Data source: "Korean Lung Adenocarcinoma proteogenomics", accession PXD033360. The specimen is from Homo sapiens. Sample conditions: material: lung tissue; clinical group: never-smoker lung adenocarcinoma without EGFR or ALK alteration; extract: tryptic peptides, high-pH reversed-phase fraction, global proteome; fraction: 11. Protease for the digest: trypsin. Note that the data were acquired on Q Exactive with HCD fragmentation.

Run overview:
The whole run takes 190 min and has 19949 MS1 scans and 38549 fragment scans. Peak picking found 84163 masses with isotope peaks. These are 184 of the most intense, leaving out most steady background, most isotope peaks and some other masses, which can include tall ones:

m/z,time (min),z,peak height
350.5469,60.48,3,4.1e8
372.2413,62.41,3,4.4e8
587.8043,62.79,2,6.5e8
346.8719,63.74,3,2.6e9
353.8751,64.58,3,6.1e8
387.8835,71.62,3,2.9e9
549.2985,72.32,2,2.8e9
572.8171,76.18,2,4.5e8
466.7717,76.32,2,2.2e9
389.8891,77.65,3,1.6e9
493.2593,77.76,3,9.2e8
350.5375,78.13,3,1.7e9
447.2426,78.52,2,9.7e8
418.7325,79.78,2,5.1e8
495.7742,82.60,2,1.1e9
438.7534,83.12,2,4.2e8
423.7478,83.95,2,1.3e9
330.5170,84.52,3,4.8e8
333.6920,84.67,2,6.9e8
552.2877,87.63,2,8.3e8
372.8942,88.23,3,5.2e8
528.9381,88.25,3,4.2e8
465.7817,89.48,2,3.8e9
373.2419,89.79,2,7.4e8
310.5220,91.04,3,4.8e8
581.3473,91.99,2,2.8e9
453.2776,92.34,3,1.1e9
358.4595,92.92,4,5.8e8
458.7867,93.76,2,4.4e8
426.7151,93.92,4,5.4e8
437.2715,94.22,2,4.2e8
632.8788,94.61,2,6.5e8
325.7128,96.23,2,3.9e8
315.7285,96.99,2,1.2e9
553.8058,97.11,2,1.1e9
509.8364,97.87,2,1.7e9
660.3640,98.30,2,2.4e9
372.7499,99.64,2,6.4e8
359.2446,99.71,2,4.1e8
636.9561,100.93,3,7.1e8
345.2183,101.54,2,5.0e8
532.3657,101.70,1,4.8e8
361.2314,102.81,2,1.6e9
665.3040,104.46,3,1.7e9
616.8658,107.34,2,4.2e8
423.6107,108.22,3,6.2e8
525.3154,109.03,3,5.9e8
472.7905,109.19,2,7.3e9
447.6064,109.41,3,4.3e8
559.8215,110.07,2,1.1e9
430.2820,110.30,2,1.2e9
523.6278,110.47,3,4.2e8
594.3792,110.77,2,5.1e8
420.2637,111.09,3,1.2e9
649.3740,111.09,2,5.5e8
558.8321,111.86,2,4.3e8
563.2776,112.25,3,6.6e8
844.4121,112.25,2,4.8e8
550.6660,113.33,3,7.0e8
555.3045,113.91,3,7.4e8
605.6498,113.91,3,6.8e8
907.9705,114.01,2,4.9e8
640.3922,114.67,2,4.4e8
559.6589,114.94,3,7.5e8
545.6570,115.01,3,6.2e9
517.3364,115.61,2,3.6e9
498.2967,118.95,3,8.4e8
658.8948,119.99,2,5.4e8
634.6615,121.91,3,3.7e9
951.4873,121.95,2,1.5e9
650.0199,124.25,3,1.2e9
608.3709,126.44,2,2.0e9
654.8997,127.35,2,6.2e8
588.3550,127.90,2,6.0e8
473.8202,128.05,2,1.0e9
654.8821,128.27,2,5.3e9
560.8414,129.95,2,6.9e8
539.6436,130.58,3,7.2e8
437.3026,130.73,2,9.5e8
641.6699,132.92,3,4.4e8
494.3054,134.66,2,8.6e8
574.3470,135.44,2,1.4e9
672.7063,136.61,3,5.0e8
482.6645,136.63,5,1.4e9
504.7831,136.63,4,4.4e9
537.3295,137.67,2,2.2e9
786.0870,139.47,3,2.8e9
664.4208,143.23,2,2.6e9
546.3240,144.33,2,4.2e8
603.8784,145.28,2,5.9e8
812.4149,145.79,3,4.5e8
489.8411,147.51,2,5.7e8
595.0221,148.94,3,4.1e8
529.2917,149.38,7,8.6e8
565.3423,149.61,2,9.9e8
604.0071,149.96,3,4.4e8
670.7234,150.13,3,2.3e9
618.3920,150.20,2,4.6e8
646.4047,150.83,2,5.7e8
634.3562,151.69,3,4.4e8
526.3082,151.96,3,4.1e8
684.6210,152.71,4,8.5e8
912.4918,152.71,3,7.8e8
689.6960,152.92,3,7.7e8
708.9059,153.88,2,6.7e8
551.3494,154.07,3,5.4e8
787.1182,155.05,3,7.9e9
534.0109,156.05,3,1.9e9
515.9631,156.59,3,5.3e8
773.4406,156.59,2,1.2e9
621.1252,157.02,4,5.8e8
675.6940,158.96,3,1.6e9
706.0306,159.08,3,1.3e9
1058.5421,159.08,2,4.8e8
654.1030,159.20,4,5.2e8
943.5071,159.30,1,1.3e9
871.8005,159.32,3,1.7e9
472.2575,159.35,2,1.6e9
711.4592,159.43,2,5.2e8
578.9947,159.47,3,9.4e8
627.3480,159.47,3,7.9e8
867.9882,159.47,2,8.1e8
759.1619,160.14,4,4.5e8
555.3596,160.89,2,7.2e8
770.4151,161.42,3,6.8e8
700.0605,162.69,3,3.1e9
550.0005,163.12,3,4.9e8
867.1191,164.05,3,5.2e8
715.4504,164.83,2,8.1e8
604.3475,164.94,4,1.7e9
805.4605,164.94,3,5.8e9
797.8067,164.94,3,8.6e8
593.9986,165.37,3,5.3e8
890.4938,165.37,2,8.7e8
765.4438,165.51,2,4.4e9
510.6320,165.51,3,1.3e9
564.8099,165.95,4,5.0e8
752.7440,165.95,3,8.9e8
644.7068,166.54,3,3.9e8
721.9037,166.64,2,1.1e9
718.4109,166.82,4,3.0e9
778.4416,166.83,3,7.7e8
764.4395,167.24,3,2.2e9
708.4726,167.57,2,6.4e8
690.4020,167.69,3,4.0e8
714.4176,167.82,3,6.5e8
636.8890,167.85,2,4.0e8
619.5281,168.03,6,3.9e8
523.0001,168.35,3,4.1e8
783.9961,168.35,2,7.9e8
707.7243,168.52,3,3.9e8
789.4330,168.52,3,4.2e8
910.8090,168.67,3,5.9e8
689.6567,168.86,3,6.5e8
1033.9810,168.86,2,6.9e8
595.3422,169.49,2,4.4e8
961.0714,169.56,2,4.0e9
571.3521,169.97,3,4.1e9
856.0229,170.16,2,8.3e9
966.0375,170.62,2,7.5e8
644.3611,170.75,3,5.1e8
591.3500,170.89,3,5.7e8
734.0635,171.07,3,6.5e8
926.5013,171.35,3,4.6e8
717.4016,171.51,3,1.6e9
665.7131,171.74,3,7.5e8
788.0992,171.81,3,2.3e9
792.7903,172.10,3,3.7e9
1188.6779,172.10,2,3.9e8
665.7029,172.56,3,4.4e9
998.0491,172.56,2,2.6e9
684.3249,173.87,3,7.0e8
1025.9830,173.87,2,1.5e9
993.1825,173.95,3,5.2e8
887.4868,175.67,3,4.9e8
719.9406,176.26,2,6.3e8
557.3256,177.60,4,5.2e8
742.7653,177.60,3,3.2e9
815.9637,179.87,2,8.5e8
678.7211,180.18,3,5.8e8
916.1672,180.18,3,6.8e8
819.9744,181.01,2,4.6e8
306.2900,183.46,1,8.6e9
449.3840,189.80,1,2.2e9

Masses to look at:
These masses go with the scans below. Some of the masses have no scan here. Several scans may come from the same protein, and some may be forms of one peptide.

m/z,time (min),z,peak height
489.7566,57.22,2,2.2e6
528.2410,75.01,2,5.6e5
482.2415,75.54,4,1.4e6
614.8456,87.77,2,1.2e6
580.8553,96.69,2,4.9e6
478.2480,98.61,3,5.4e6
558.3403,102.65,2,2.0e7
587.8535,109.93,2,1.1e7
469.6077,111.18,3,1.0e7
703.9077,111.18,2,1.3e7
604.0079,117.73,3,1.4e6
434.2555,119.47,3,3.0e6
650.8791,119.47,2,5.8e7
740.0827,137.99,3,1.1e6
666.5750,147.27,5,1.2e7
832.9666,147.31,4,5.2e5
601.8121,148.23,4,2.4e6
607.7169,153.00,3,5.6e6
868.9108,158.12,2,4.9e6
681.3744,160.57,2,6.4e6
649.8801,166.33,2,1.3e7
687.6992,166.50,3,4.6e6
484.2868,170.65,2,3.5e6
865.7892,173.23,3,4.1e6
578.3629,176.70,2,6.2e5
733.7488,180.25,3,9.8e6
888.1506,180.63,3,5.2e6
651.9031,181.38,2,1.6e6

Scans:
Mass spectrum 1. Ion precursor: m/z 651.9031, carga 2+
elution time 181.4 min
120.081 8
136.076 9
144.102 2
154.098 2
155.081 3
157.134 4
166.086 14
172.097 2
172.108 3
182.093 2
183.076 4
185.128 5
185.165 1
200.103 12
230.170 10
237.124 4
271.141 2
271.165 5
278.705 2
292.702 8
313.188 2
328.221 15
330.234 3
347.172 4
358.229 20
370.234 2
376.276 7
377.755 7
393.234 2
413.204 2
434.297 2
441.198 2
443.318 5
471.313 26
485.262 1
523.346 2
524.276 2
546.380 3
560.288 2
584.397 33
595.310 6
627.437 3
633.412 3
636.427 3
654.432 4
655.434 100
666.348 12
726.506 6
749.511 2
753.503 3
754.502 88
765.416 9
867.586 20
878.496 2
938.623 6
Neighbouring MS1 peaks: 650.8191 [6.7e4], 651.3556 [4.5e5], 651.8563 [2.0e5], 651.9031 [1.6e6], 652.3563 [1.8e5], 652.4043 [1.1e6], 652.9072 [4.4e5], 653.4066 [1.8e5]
Shortlist:
* (+229.16)-QIIAVLAQAF	99%
Annotation: Imm-F (120.081); int(IA-CO) (157.134); y1 (166.086); int(AQ-CO) (172.108); int(IA) (185.128); int(AQ) (200.103); intact tag (230.170); y2 (237.124); int(AQA) (271.141); int(LAQ) (313.188); a1 (330.234); y3-H2O (347.172); b1 (358.229); a2 (443.318); b2 (471.313); b3 (584.397); a4 (627.437); b4 (655.434); a5 (726.506); b5 (754.502); b6 (867.586); b7 (938.623)

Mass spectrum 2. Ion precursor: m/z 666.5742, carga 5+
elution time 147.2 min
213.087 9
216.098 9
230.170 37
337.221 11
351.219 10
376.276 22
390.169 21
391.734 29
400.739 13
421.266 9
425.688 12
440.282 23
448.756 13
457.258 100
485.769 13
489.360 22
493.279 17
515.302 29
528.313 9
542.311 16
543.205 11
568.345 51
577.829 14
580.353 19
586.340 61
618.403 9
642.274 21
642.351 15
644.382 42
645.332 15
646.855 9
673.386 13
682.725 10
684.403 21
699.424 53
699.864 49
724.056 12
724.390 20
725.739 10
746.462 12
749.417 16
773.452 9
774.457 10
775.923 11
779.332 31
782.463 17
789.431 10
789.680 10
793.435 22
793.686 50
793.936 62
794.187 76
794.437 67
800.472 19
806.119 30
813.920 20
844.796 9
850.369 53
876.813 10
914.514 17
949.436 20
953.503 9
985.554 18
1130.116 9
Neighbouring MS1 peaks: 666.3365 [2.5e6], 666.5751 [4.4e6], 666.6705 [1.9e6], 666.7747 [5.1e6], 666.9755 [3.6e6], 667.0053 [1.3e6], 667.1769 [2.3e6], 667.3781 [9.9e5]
Shortlist:
* (+229.16)-ARPFPDGLAEDIDK(+229.16)GEVSARQELK(+229.16)	99%
Annotation: intact tag (230.170); b4^2+ (351.219); y1 (376.276); b2-NH3 (440.282); b6^2+ (457.258); b7^2+ (485.769); y2 (489.360); b8^2+ (542.311); y11^3+ (568.345); b9^2+ (577.829); y8^2+ (580.353); y3 (618.403); b10^2+ (642.351); y13^3+ (644.382); y10^2+ (673.386); y14^3+ (682.725); b4-NH3 (684.403); b11^2+ (699.864); b16^3+ (724.056); b16^3+ isotope (724.390); y15^3+ (725.739); y4 (746.462); y16^3+ (749.417); y18^3+ (806.119); b13^2+ (813.920); y20^3+ (876.813); b7-NH3 (953.503)

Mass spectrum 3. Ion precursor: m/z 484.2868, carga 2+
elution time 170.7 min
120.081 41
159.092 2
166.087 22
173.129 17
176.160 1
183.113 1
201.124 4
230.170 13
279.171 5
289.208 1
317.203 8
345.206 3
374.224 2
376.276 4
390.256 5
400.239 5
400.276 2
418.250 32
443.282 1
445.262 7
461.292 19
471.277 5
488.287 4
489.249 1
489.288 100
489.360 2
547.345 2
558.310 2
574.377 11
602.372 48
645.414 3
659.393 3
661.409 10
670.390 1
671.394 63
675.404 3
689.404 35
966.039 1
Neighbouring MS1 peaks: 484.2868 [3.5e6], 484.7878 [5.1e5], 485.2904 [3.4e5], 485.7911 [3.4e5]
Shortlist:
* (+229.16)-STAISLF	99%
Annotation: Imm-F (120.081); y1 (166.087); int(IS-CO) (173.129); int(IS-H2O) (183.113); int(IS) (201.124); intact tag (230.170); y2 (279.171); a1 (289.208); b1 (317.203); a2 (390.256); b2-H2O (400.239); b2 (418.250); a3 (461.292); b3-H2O (471.277); b3 (489.288); a4 (574.377); b4 (602.372); a5 (661.409); b5-H2O (671.394); b5 (689.404)

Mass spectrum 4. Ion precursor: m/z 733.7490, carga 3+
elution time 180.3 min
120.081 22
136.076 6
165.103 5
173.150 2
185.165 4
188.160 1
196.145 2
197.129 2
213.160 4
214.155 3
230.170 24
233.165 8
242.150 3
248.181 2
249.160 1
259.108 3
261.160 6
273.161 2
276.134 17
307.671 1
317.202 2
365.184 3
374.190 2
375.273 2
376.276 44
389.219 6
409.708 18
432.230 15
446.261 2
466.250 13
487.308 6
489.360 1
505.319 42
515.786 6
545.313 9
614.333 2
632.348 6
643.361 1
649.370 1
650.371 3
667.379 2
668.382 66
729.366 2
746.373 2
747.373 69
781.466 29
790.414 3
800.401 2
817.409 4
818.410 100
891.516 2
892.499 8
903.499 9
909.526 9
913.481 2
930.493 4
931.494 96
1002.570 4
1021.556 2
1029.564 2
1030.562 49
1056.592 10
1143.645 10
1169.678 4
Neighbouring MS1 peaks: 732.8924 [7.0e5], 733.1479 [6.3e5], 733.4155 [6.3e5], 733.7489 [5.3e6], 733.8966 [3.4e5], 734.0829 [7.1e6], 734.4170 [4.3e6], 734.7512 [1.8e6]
Shortlist:
* (+229.16)-SDLSDALVIFQLYEK(+229.16)	99%
Annotation: Imm-F (120.081); Imm-Y (136.076); int(LV-CO) (185.165); int(LV) (213.160); int(QL-CO) (214.155); intact tag (230.170); int(IF-CO) (233.165); int(QL) (242.150); int(IF) (261.160); int(FQ) (276.134); b1 (317.202); y1 (376.276); int(IFQ) (389.219); b2 (432.230); y5-H2O^2+ (446.261); y2-H2O (487.308); y2 (505.319); b3 (545.313); b4-H2O (614.333); b4 (632.348); y3-H2O (650.371); y3 (668.382); b5-H2O (729.366); b5 (747.373); y4 (781.466); a6 (790.414); b6-H2O (800.401); b6 (818.410); y5-H2O (891.516); y5-NH3 (892.499); a7 (903.499); y5 (909.526); b7-H2O (913.481); b7 (931.494); a8 (1002.570); b8 (1030.562); y6 (1056.592); b9 (1143.645); y7 (1169.678)

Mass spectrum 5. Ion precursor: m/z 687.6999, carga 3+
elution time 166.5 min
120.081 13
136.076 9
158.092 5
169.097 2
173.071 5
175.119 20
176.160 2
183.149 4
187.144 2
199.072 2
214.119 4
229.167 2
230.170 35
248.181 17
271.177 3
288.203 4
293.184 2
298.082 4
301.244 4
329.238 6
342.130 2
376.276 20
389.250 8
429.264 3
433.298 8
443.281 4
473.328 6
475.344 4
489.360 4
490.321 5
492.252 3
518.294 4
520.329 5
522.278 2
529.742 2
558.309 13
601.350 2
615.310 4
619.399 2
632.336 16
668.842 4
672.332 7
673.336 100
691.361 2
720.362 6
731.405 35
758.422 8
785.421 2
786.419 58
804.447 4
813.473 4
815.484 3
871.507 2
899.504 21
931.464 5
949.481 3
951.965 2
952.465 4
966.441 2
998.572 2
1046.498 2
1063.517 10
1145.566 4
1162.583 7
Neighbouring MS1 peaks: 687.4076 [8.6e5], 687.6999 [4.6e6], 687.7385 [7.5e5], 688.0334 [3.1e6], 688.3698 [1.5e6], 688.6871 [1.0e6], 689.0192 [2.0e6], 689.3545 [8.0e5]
Shortlist:
* (+229.16)-VNDDIIVNW(+31.99)VNETLR	90%
Annotation: y1-NH3 (158.092); y1 (175.119); int(VN) (214.119); intact tag (230.170); y2-NH3 (271.177); y2 (288.203); a1 (301.244); b1 (329.238); y3 (389.250); b2 (443.281); y4 (518.294); b3 (558.309); y5-NH3 (615.310); y5 (632.336); b4 (673.336); y6 (731.405); a5 (758.422); b5 (786.419); a6 (871.507); b6 (899.504); y7-H2O (931.464); y7 (949.481); b7 (998.572); y8-NH3 (1046.498); y8 (1063.517); y9-NH3 (1145.566); y9 (1162.583)

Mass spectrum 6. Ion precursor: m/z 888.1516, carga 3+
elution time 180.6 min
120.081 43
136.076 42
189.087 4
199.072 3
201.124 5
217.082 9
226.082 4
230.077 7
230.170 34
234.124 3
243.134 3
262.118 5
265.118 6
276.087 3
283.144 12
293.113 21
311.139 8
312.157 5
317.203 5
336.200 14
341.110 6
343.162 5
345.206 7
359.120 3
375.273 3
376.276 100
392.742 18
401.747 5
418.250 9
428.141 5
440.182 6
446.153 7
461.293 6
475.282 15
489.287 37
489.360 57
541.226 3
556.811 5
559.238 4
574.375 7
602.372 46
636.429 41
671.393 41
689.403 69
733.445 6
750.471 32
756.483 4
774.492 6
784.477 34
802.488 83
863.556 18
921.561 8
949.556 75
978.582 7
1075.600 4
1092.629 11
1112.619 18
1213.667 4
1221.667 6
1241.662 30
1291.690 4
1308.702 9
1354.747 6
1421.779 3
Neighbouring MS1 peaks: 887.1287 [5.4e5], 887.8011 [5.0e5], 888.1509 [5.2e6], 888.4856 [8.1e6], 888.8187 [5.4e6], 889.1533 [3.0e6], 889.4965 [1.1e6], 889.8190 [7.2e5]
Relative to scan 3, this peptide measures about 1694.87 Da heavier. Shared peaks include that scan's b1, b2, b3, b4 and b5.
Shortlist:
* (+229.16)-STAISLFYELSENDLNFIK(+229.16)	99%
Annotation: Imm-F (120.081); Imm-Y (136.076); int(SE-CO) (189.087); int(SE-H2O) (199.072); int(IS) (201.124); int(SE) (217.082); int(ND) (230.077); intact tag (230.170); int(NF-CO) (234.124); int(EL) (243.134); int(NF) (262.118); int(YE-CO) (265.118); int(FY-CO) (283.144); int(YE) (293.113); int(FY) (311.139); b1 (317.203); int(END-H2O) (341.110); int(NDL) (343.162); int(END) (359.120); y1 (376.276); b2 (418.250); int(FYE) (440.182); int(SEND) (446.153); a3 (461.293); b3 (489.287); y2 (489.360); a4 (574.375); b4 (602.372); y3 (636.429); b5-H2O (671.393); b5 (689.403); y4-NH3 (733.445); y4 (750.471); a6 (774.492); b6-H2O (784.477); b6 (802.488); y5 (863.556); a7 (921.561); b7 (949.556); y6 (978.582); y7-NH3 (1075.600); y7 (1092.629); b8 (1112.619); a9 (1213.667); y8 (1221.667); b9 (1241.662); y9 (1308.702); b10 (1354.747); y10 (1421.779)

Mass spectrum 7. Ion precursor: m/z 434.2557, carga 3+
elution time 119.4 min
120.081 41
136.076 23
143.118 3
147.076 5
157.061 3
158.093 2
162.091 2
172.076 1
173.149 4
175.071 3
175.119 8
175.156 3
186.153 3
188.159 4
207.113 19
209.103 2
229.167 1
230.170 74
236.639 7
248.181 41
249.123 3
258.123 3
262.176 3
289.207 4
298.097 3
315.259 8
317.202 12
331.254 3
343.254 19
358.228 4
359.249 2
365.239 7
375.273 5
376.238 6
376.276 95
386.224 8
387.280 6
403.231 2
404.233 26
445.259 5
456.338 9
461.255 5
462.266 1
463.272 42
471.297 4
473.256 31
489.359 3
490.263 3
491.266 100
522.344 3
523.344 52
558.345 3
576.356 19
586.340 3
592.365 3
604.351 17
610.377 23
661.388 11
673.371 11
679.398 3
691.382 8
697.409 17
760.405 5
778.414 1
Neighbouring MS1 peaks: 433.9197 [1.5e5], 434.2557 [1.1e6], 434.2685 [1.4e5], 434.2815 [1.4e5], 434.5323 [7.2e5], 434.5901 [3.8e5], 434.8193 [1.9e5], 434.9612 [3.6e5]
Shortlist:
* (+229.16)-SSSISSFK(+229.16)	99%
Annotation: Imm-F (120.081); int(SS-CO) (147.076); int(SS-H2O) (157.061); int(SS) (175.071); intact tag (230.170); y2^2+ (262.176); a1 (289.207); b1 (317.202); y1-NH3 (359.249); a2 (376.238); y1 (376.276); b2-H2O (386.224); b2 (404.233); a3 (463.272); b3-H2O (473.256); b3 (491.266); y2 (523.344); a4 (576.356); b4-H2O (586.340); y3-H2O (592.365); b4 (604.351); y3 (610.377); b5-H2O (673.371); y4-H2O (679.398); b5 (691.382); y4 (697.409); b6-H2O (760.405); b6 (778.414)

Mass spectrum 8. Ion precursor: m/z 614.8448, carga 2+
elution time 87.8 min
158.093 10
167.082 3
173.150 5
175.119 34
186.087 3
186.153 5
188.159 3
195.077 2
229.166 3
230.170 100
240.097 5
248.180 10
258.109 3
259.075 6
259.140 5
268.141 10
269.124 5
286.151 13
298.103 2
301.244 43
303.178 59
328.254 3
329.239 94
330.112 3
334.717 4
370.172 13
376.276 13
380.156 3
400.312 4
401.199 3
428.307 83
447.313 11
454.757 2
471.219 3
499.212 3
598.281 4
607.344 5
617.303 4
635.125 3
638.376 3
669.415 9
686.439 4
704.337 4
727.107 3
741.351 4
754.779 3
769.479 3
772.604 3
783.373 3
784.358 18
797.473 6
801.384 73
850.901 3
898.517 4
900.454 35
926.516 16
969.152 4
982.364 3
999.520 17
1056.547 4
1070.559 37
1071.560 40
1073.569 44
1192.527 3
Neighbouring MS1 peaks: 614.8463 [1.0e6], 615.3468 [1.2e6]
Shortlist:
* (+229.16)-VVPSGQEQR	99%
Annotation: y1-NH3 (158.093); y1 (175.119); int(GQ) (186.087); intact tag (230.170); int(QE-H2O) (240.097); int(QE) (258.109); y2-NH3 (286.151); a1 (301.244); y2 (303.178); b1 (329.239); int(PSGQ) (370.172); a2 (400.312); y7^2+ (401.199); b2 (428.307); int(PSGQE) (499.212); y5 (617.303); b5 (669.415); y6 (704.337); a6 (769.479); y7-H2O (783.373); y7-NH3 (784.358); b6 (797.473); y7 (801.384); a7 (898.517); y8 (900.454); b7 (926.516)

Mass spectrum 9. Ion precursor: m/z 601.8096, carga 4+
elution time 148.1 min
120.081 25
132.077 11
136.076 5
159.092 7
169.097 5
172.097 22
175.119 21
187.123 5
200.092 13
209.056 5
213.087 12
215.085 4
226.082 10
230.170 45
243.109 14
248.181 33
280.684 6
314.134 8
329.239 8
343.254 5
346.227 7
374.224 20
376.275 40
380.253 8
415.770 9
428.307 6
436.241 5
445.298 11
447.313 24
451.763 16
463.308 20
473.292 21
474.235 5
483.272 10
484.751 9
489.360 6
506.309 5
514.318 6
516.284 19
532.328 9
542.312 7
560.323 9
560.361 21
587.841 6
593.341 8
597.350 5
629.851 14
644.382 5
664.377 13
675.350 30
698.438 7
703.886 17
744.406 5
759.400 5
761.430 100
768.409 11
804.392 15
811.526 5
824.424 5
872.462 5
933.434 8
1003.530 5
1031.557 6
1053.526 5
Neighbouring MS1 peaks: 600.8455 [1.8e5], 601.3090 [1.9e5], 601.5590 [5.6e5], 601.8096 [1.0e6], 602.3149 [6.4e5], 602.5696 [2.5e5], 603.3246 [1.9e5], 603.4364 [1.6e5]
Shortlist:
* (+229.16)-GSVSDEEMM(+15.99)ELREAFAK(+229.16) at M+1	45%
* (+229.16)-GSVSDEEM(+15.99)MELREAFAK(+229.16) at M+1	45%
Same sequence; the site is what is uncertain.
Annotation under the best match: Imm-F (120.081); intact tag (230.170); a2 (346.227); b2 (374.224); y1 (376.275); a3 (445.298); y2 (447.313); b3 (473.292); y7^2+ (532.328); b4-H2O (542.312); b4 (560.323); y8-H2O^2+ (587.841); b5 (675.350); b6 (804.392); b7 (933.434)

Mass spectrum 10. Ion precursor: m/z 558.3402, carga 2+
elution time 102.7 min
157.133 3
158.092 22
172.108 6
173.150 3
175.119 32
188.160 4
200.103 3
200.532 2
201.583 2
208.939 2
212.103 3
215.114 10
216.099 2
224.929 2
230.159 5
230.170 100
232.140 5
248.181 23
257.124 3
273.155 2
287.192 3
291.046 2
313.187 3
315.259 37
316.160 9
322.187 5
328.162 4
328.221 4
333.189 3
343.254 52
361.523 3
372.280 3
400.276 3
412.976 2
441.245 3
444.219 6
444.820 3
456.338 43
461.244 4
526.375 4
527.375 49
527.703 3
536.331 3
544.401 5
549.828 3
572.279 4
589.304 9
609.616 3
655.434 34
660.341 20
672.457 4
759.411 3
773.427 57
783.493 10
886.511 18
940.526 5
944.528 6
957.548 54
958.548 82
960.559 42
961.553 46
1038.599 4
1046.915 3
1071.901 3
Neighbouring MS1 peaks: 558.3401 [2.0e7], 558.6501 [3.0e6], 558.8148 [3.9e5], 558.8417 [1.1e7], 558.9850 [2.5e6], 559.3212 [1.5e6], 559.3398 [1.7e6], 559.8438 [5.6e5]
Shortlist:
* (+229.16)-ILAQQTGR	99%
Annotation: y1-NH3 (158.092); int(AQ-CO) (172.108); y1 (175.119); int(AQ) (200.103); y2-NH3 (215.114); intact tag (230.170); y2 (232.140); int(QQ) (257.124); int(LAQ) (313.187); a1 (315.259); y3-NH3 (316.160); int(AQQ) (328.162); y3 (333.189); b1 (343.254); int(LAQQ) (441.245); y4-NH3 (444.219); b2 (456.338); y4 (461.244); b3 (527.375); precursor-NH3^2+ (549.828); y5-NH3 (572.279); y5 (589.304); b4 (655.434); y6 (660.341); y7 (773.427); b5 (783.493)

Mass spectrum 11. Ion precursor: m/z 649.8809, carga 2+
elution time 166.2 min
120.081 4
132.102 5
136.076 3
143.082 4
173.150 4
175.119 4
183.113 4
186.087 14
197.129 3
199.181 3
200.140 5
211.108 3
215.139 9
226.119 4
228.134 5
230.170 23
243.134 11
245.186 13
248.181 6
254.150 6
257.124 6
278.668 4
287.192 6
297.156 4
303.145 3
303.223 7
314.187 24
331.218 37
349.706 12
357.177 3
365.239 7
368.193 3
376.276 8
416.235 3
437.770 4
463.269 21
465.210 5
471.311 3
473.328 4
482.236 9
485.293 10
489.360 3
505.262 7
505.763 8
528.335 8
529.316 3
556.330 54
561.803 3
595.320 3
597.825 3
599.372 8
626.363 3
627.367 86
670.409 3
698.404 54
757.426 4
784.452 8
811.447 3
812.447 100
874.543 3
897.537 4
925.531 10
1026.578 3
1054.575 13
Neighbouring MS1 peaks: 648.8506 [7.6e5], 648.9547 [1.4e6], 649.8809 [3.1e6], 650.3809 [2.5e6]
Shortlist:
* (+229.16)-TPGAAANLELI	99%
Annotation: y1 (132.102); int(AA) (143.082); int(AN) (186.087); int(NL-CO) (200.140); int(LE-CO) (215.139); int(PGA) (226.119); int(NL) (228.134); intact tag (230.170); int(LE) (243.134); y2 (245.186); int(AAN) (257.124); int(PGAA) (297.156); a1 (303.223); b1 (331.218); int(NLE) (357.177); int(PGAAA) (368.193); int(PGAAAN) (482.236); b3 (485.293); a4 (528.335); b4 (556.330); a5 (599.372); b5 (627.367); a6 (670.409); b6 (698.404); a7 (784.452); b7 (812.447); a8 (897.537); b8 (925.531); a9 (1026.578); b9 (1054.575)

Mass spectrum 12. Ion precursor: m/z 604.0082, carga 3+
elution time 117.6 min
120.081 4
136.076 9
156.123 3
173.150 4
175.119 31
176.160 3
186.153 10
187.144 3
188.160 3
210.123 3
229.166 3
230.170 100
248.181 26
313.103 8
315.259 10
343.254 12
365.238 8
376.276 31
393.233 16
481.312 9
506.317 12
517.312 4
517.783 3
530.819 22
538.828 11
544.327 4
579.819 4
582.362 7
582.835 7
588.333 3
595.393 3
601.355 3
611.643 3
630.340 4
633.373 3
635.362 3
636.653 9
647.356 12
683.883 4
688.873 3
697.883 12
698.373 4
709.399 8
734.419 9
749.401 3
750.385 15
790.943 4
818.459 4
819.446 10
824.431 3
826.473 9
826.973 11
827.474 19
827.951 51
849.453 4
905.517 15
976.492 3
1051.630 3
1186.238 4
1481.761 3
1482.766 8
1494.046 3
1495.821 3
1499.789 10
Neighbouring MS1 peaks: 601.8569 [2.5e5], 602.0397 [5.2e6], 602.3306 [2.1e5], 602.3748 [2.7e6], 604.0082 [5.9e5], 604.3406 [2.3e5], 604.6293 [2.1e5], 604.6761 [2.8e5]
Shortlist:
* (+229.16)-YLEN(+0.98)GK(+229.16)ETLQR	99%
Annotation: Imm-Y (136.076); y1 (175.119); intact tag (230.170); a1 (365.238); b1 (393.233); b2 (506.317); y4 (517.312); y7^2+ (530.819); int(GK(+229.16)E) (544.327); y8-NH3^2+ (579.819); b6^2+ (582.835); y8^2+ (588.333); b3 (635.362); b7^2+ (647.356); b8-H2O^2+ (688.873); b8^2+ (697.883); y10^2+ (709.399); b4 (750.385); b10^2+ (818.459)

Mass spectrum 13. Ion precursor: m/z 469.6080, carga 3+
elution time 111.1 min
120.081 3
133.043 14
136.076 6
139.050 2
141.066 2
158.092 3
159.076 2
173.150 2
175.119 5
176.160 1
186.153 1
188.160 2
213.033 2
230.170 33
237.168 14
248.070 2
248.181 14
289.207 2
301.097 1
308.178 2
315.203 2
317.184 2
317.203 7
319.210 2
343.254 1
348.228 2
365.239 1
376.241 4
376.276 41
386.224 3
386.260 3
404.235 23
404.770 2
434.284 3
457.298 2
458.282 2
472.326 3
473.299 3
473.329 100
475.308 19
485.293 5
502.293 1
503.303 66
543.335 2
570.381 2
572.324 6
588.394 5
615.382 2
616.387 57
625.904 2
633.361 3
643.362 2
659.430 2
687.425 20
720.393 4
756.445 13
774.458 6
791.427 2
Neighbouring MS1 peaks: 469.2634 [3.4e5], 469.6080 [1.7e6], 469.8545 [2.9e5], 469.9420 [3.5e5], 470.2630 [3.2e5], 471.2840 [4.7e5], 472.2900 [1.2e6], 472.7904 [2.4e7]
Shortlist:
* (+229.16)-SSVLASC(+57.02)PK(+229.16)	99%
Annotation: Imm-C(cam) (133.043); int(AS-H2O) (141.066); int(AS) (159.076); intact tag (230.170); y2^2+ (237.168); int(SC(+57.02)) (248.070); a1 (289.207); y3^2+ (317.184); b1 (317.203); a2 (376.241); y1 (376.276); b2-H2O (386.224); b2 (404.235); y2 (473.329); a3 (475.308); b3-H2O (485.293); y7^2+ (502.293); b3 (503.303); a4 (588.394); b4 (616.387); y3 (633.361); a5 (659.430); b5 (687.425); y4 (720.393); b6-H2O (756.445); b6 (774.458); y5 (791.427)

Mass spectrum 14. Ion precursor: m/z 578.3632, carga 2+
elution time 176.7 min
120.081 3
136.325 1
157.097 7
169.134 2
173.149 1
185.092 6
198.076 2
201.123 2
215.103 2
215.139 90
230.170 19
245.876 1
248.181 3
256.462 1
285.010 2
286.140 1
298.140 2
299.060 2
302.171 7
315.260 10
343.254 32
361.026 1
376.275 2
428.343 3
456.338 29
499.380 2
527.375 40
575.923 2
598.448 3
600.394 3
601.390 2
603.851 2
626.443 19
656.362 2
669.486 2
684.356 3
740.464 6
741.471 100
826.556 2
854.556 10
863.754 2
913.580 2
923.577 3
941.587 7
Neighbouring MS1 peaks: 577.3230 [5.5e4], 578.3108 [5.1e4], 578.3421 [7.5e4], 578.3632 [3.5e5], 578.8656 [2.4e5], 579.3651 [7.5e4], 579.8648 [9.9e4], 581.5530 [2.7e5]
Shortlist:
* (+229.16)-LIAVDISPV	99%
Annotation: int(SP-CO) (157.097); int(SP) (185.092); int(IS) (201.123); int(VD) (215.103); y2 (215.139); intact tag (230.170); int(AVD) (286.140); y3 (302.171); a1 (315.260); b1 (343.254); a2 (428.343); b2 (456.338); a3 (499.380); b3 (527.375); a4 (598.448); b4 (626.443); b5 (741.471); a6 (826.556); b6 (854.556); b7-H2O (923.577); b7 (941.587)

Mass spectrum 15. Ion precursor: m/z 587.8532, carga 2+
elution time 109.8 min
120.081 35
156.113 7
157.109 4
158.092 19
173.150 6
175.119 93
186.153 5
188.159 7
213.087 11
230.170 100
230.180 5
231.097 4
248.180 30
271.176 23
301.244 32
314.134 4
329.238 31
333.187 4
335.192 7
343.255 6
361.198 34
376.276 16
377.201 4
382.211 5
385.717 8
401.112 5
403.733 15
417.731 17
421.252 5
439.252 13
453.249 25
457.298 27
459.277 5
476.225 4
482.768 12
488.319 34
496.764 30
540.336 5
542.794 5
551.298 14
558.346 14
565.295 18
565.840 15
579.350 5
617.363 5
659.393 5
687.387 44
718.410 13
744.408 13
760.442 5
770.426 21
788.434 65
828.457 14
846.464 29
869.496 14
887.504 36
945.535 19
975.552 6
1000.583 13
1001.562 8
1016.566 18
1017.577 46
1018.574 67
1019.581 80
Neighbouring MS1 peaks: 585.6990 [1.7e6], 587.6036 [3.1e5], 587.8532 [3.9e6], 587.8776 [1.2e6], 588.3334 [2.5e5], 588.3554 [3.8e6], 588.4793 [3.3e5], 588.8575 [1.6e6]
Shortlist:
* (+229.16)-VQTETVLR	99%
Annotation: y1-H2O (157.109); y1-NH3 (158.092); y1 (175.119); int(TE-H2O) (213.087); intact tag (230.170); int(TE) (231.097); y2-NH3 (271.176); a1 (301.244); b1 (329.238); b2 (457.298); y4 (488.319); b3-H2O (540.336); b3 (558.346); y5 (617.363); a4 (659.393); b4 (687.387); y6 (718.410); a5 (760.442); b5-H2O (770.426); b5 (788.434); y7-H2O (828.457); y7 (846.464); b6-H2O (869.496); b6 (887.504); b7 (1000.583)

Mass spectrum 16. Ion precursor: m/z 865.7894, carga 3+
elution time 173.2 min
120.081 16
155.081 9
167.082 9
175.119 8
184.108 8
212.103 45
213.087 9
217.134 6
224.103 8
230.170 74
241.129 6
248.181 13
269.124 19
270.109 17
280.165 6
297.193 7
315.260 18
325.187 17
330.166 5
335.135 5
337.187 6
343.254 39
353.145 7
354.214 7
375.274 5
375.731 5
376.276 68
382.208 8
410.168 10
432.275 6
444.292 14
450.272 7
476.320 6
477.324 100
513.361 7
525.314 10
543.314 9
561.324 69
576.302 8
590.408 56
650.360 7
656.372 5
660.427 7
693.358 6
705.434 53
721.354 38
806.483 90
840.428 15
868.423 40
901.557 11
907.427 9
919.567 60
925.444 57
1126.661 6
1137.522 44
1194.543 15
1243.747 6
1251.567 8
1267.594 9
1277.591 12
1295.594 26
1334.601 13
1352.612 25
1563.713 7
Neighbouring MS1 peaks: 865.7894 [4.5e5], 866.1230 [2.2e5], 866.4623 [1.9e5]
Shortlist:
* (+229.16)-IW(+31.99)C(+57.02)FGPDGTGPNILTDITK(+229.16)	90%
Annotation: Imm-F (120.081); int(GP) (155.081); int(PN-CO) (184.108); int(PN) (212.103); int(PD) (213.087); intact tag (230.170); int(GPN) (269.124); int(GPD) (270.109); a1 (315.260); int(PNI) (325.187); int(LTD) (330.166); b1 (343.254); y1 (376.276); int(GPNI) (382.208); y2 (477.324); b2-H2O (543.314); b2 (561.324); y3 (590.408); a3 (693.358); y4 (705.434); b3 (721.354); y5 (806.483); a4 (840.428); b4 (868.423); y6-H2O (901.557); b5-H2O (907.427); y6 (919.567); b5 (925.444); b7 (1137.522); b8 (1194.543); y9 (1243.747); a9 (1267.594); b9-H2O (1277.591); b9 (1295.594); b10-H2O (1334.601); b10 (1352.612); b12 (1563.713)

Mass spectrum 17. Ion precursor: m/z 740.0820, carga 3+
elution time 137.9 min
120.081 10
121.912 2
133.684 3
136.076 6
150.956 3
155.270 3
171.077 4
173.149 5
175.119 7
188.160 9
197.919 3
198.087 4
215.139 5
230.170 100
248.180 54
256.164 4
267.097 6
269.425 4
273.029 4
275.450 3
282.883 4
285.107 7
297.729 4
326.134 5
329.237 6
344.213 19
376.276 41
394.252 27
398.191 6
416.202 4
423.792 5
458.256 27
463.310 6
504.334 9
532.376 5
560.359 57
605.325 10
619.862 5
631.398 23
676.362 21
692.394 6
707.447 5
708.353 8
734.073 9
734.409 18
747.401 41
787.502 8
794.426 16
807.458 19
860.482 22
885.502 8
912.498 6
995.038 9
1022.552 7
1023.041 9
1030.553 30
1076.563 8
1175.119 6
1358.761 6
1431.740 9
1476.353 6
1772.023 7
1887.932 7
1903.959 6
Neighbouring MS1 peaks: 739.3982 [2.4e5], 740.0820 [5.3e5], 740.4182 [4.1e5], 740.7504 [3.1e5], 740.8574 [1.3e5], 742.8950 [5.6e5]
Shortlist:
* (+229.16)-NNFAALTNLQDRAPSK(+229.16)	99%
Annotation: Imm-F (120.081); int(LT) (215.139); intact tag (230.170); int(AAL) (256.164); b1 (344.213); y1 (376.276); y5^2+ (394.252); b2 (458.256); y2 (463.310); y3 (560.359); b3 (605.325); y4 (631.398); b4 (676.362); precursor-H2O^3+ (734.073); precursor-NH3^3+ (734.409); b5 (747.401); y5 (787.502); b12^2+ (794.426); y13^2+ (807.458); b6 (860.482); y6-NH3 (885.502); y10 (1358.761); b11 (1431.740)

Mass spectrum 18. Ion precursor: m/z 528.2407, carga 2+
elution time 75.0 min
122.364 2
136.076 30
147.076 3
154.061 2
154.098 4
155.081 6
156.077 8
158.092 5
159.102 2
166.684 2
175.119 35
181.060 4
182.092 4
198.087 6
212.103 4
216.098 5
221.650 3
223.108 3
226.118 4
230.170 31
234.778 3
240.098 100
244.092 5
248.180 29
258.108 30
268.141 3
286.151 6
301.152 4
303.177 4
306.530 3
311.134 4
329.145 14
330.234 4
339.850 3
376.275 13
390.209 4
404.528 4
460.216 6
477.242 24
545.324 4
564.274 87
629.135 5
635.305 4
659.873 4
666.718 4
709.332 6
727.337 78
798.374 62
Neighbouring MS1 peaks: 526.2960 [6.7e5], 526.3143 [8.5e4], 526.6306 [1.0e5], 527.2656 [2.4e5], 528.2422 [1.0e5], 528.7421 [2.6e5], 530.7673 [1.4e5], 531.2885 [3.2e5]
Shortlist:
* (+42.01)-SQAYSSSQR	99%
Annotation: Imm-Y (136.076); y1-NH3 (158.092); y1 (175.119); int(SQ-H2O) (198.087); int(SQ) (216.098); b2-H2O (240.098); b2 (258.108); y2-NH3 (286.151); a3 (301.152); y2 (303.177); b3-H2O (311.134); b3 (329.145); y3 (390.209); y4-NH3 (460.216); y4 (477.242); y5 (564.274); y6-H2O (709.332); y6 (727.337); y7 (798.374)

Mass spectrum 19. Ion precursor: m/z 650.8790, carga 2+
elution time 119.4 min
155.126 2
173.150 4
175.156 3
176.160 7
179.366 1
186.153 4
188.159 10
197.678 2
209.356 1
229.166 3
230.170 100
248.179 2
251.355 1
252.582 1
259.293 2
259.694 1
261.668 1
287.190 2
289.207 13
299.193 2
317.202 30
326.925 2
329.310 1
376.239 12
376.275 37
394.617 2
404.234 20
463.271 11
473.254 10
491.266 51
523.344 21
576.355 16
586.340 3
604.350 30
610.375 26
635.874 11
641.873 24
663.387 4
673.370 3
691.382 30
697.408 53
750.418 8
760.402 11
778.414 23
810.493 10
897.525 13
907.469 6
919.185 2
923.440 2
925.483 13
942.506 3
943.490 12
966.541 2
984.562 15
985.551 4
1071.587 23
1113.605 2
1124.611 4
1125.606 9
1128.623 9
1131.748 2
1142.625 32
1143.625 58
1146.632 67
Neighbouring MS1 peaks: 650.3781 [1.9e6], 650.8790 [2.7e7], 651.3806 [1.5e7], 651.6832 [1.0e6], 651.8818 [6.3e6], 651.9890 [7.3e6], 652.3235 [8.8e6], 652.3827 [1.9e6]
The same neutral mass as scan 7, at another charge and at about the same time. Recurring here: that scan's b3, b4, b5, b6, y1, y2, y3 and y4.
Shortlist:
* (+229.16)-SSSISSFK(+229.16)	99%
Annotation: intact tag (230.170); a1 (289.207); b1 (317.202); a2 (376.239); y1 (376.275); b2 (404.234); a3 (463.271); b3-H2O (473.254); b3 (491.266); y2 (523.344); a4 (576.355); b4-H2O (586.340); b4 (604.350); y3 (610.375); precursor-H2O^2+ (641.873); a5 (663.387); b5-H2O (673.370); b5 (691.382); y4 (697.408); a6 (750.418); b6-H2O (760.402); b6 (778.414); y5 (810.493); y6 (897.525); b7-H2O (907.469); b7 (925.483); y7-H2O (966.541); y7 (984.562)

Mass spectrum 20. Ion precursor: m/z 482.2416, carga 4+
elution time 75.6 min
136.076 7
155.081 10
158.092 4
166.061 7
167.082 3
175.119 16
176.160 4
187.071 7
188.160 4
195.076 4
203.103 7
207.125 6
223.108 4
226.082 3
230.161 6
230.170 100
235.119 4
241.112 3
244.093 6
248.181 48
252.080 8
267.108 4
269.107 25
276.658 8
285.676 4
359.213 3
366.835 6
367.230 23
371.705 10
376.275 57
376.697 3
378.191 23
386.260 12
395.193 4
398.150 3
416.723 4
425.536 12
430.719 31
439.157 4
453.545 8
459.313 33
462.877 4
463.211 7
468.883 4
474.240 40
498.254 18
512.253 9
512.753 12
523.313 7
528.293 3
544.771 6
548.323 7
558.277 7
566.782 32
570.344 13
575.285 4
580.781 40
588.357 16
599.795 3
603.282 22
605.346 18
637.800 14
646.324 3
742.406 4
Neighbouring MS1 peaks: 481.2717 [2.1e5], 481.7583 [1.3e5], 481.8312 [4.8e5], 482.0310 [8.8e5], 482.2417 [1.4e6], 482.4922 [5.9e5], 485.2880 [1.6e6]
Shortlist:
* (+229.16)-EDETRYHNEM(+15.99)K(+229.16)	99%
Annotation: Imm-Y (136.076); intact tag (230.170); b1 (359.213); y1 (376.275); b8^3+ (425.536); b5^2+ (430.719); y2-CH4SO (459.313); b2 (474.240); b6^2+ (512.253); b6^2+ isotope (512.753); y2 (523.313); int(TRYH) (558.277); a3 (575.285); b7^2+ (580.781); y3-CH4SO (588.357); b3 (603.282); b8^2+ (637.800)

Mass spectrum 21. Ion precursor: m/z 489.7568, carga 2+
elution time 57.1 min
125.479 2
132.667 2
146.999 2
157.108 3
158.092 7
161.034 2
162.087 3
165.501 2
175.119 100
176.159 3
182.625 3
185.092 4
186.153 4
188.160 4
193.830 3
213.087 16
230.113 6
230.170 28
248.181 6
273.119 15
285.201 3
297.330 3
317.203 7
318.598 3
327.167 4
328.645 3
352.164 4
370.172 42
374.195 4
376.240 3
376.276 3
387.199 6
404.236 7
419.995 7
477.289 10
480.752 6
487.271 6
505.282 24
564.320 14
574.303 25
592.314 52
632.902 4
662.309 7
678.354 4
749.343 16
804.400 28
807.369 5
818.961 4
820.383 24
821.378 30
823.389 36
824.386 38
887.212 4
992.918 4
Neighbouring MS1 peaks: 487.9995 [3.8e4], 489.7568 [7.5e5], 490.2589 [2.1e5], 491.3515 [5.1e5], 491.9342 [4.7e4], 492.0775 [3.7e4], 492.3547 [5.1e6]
Shortlist:
* (+229.16)-SSTSPDR	90%
Annotation: y1-H2O (157.108); y1-NH3 (158.092); y1 (175.119); int(SP) (185.092); int(PD) (213.087); intact tag (230.170); y2-NH3 (273.119); b1 (317.203); y3-NH3 (370.172); a2 (376.240); y3 (387.199); b2 (404.236); a3 (477.289); precursor-H2O^2+ (480.752); b3-H2O (487.271); b3 (505.282); a4 (564.320); b4-H2O (574.303); b4 (592.314); y6 (662.309); b6 (804.400)

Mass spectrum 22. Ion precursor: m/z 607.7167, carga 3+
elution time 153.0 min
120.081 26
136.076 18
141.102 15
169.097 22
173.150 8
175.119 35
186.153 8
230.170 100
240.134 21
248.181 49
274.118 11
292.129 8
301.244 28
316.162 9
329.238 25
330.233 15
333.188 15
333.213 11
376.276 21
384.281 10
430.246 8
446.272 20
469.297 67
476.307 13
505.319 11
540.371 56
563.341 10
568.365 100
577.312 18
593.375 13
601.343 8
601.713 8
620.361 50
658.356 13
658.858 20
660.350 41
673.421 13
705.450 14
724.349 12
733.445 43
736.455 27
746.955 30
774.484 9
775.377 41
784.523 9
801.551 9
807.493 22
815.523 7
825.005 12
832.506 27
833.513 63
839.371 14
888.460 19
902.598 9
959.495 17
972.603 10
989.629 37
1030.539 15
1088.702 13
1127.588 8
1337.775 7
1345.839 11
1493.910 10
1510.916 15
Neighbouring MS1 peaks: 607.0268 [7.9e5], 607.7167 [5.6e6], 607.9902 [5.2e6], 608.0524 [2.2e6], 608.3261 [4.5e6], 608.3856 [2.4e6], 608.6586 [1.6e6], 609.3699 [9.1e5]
Shortlist:
* (+229.16)-VFSGLVSTGLK(+229.16)VR	99%
Annotation: Imm-F (120.081); y1 (175.119); intact tag (230.170); int(FSG-H2O) (274.118); int(FSG) (292.129); a1 (301.244); b1 (329.238); b2 (476.307); b3 (563.341); precursor-H2O^3+ (601.713); b4 (620.361); y11^2+ (673.421); a5 (705.450); b5 (733.445); y12^2+ (746.955); b11^2+ (774.484); y5-NH3 (784.523); y5 (801.551); b6 (832.506); y6 (902.598); y7-NH3 (972.603); y7 (989.629); y8 (1088.702); y11 (1345.839)

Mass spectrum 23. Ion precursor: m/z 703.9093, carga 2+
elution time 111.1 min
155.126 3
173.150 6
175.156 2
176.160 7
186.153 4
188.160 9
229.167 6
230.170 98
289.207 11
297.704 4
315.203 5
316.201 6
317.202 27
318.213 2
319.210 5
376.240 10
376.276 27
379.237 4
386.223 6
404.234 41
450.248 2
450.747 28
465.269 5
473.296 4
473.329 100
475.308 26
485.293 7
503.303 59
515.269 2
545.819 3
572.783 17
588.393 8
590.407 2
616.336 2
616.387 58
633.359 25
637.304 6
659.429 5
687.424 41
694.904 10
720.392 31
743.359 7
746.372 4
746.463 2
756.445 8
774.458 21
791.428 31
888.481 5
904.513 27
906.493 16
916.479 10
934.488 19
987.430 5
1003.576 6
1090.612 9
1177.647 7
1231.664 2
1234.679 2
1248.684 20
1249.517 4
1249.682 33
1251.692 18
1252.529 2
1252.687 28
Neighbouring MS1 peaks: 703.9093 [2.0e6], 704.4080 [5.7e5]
The same neutral mass as scan 13, in a different charge state and at about the same time. The peaks in common include that scan's b4, b5, b6, y1, y2, y3, y4 and y5.
Shortlist:
* (+229.16)-SSVLASC(+57.02)PK(+229.16)	99%
Annotation: intact tag (230.170); a1 (289.207); b1 (317.202); a2 (376.240); y1 (376.276); b2-H2O (386.223); b2 (404.234); y2 (473.329); a3 (475.308); b3-H2O (485.293); b3 (503.303); a4 (588.393); y3-NH3 (616.336); b4 (616.387); y3 (633.359); a5 (659.429); b5 (687.424); precursor-H2O^2+ (694.904); y4 (720.392); a6 (746.463); b6-H2O (756.445); b6 (774.458); y5 (791.428); y6 (904.513); a7 (906.493); b7-H2O (916.479); b7 (934.488); y7 (1003.576); y8 (1090.612)

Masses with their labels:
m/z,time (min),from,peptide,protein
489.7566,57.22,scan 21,(+229.16)-SSTSPDR,A1BG
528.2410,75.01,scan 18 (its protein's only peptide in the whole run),(+42.01)-SQAYSSSQR,DES (rests on one peptide)
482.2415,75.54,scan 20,(+229.16)-EDETRYHNEM(+15.99)K(+229.16),TFAM
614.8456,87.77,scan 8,(+229.16)-VVPSGQEQR,HLA-C
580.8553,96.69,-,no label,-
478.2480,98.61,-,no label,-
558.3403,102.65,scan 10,(+229.16)-ILAQQTGR,ABHD11
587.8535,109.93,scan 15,(+229.16)-VQTETVLR,EEF2
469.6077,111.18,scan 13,(+229.16)-SSVLASC(+57.02)PK(+229.16),TFAM
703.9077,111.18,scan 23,(+229.16)-SSVLASC(+57.02)PK(+229.16),TFAM
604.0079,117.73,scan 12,(+229.16)-YLEN(+0.98)GK(+229.16)ETLQR,HLA-C (or a close relative)
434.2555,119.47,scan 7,(+229.16)-SSSISSFK(+229.16),LCP1
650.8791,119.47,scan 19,(+229.16)-SSSISSFK(+229.16),LCP1
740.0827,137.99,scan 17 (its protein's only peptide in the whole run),(+229.16)-NNFAALTNLQDRAPSK(+229.16),PDE4D (rests on one peptide)
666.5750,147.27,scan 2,(+229.16)-ARPFPDGLAEDIDK(+229.16)GEVSARQELK(+229.16),EEF2
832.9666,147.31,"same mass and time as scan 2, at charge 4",(+229.16)-ARPFPDGLAEDIDK(+229.16)GEVSARQELK(+229.16),EEF2
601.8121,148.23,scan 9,(+229.16)-GSVSDEEMM(+15.99)ELREAFAK(+229.16) at M+1 (site uncertain),LCP1
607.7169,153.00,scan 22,(+229.16)-VFSGLVSTGLK(+229.16)VR,EEF2
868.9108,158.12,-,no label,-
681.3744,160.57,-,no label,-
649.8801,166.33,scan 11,(+229.16)-TPGAAANLELI,A1BG
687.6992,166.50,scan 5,(+229.16)-VNDDIIVNW(+31.99)VNETLR,LCP1
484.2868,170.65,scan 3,(+229.16)-STAISLF,EEF2
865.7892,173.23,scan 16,(+229.16)-IW(+31.99)C(+57.02)FGPDGTGPNILTDITK(+229.16),EEF2
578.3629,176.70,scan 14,(+229.16)-LIAVDISPV,ABHD11
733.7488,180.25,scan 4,(+229.16)-SDLSDALVIFQLYEK(+229.16),LCP1
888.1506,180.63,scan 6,(+229.16)-STAISLFYELSENDLNFIK(+229.16),EEF2
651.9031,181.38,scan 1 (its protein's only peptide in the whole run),(+229.16)-QIIAVLAQAF,LIF (rests on one peptide)

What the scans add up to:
- Scans 2, 3, 6, 15, 16 and 22: 6 peptides of Elongation factor 2 (EEF2, P13639). These scans cover residues 72-90, 137-144, 416-428, 606-629 and 649-667 of its 858 residues.
- Scans 4, 5, 7, 9 and 19: 4 peptides of Plastin-2 (LCP1, P13796). These scans cover residues 4-20, 418-432, 516-530 and 535-542 of its 627 residues.
- Scans 8 and 12: 2 peptides of HLA class I histocompatibility antigen, C alpha chain (HLA-C, P10321). These scans cover residues 195-205 and 272-280 of its 366 residues. 1 of the peptides could also come from a close relative.
- Scans 10 and 14: 2 peptides of sn-1-specific diacylglycerol lipase ABHD11 (ABHD11, Q8NFV4). These scans cover residues 79-86 and 152-160 of its 306 residues.
- Scans 11 and 21: 2 peptides of Alpha-1B-glycoprotein (A1BG, P04217). These scans cover residues 255-261 and 448-458 of its 495 residues.
- Scans 13, 20 and 23: 2 peptides of Transcription factor A, mitochondrial (TFAM, Q00059). These scans cover residues 43-51 and 206-216 of its 246 residues.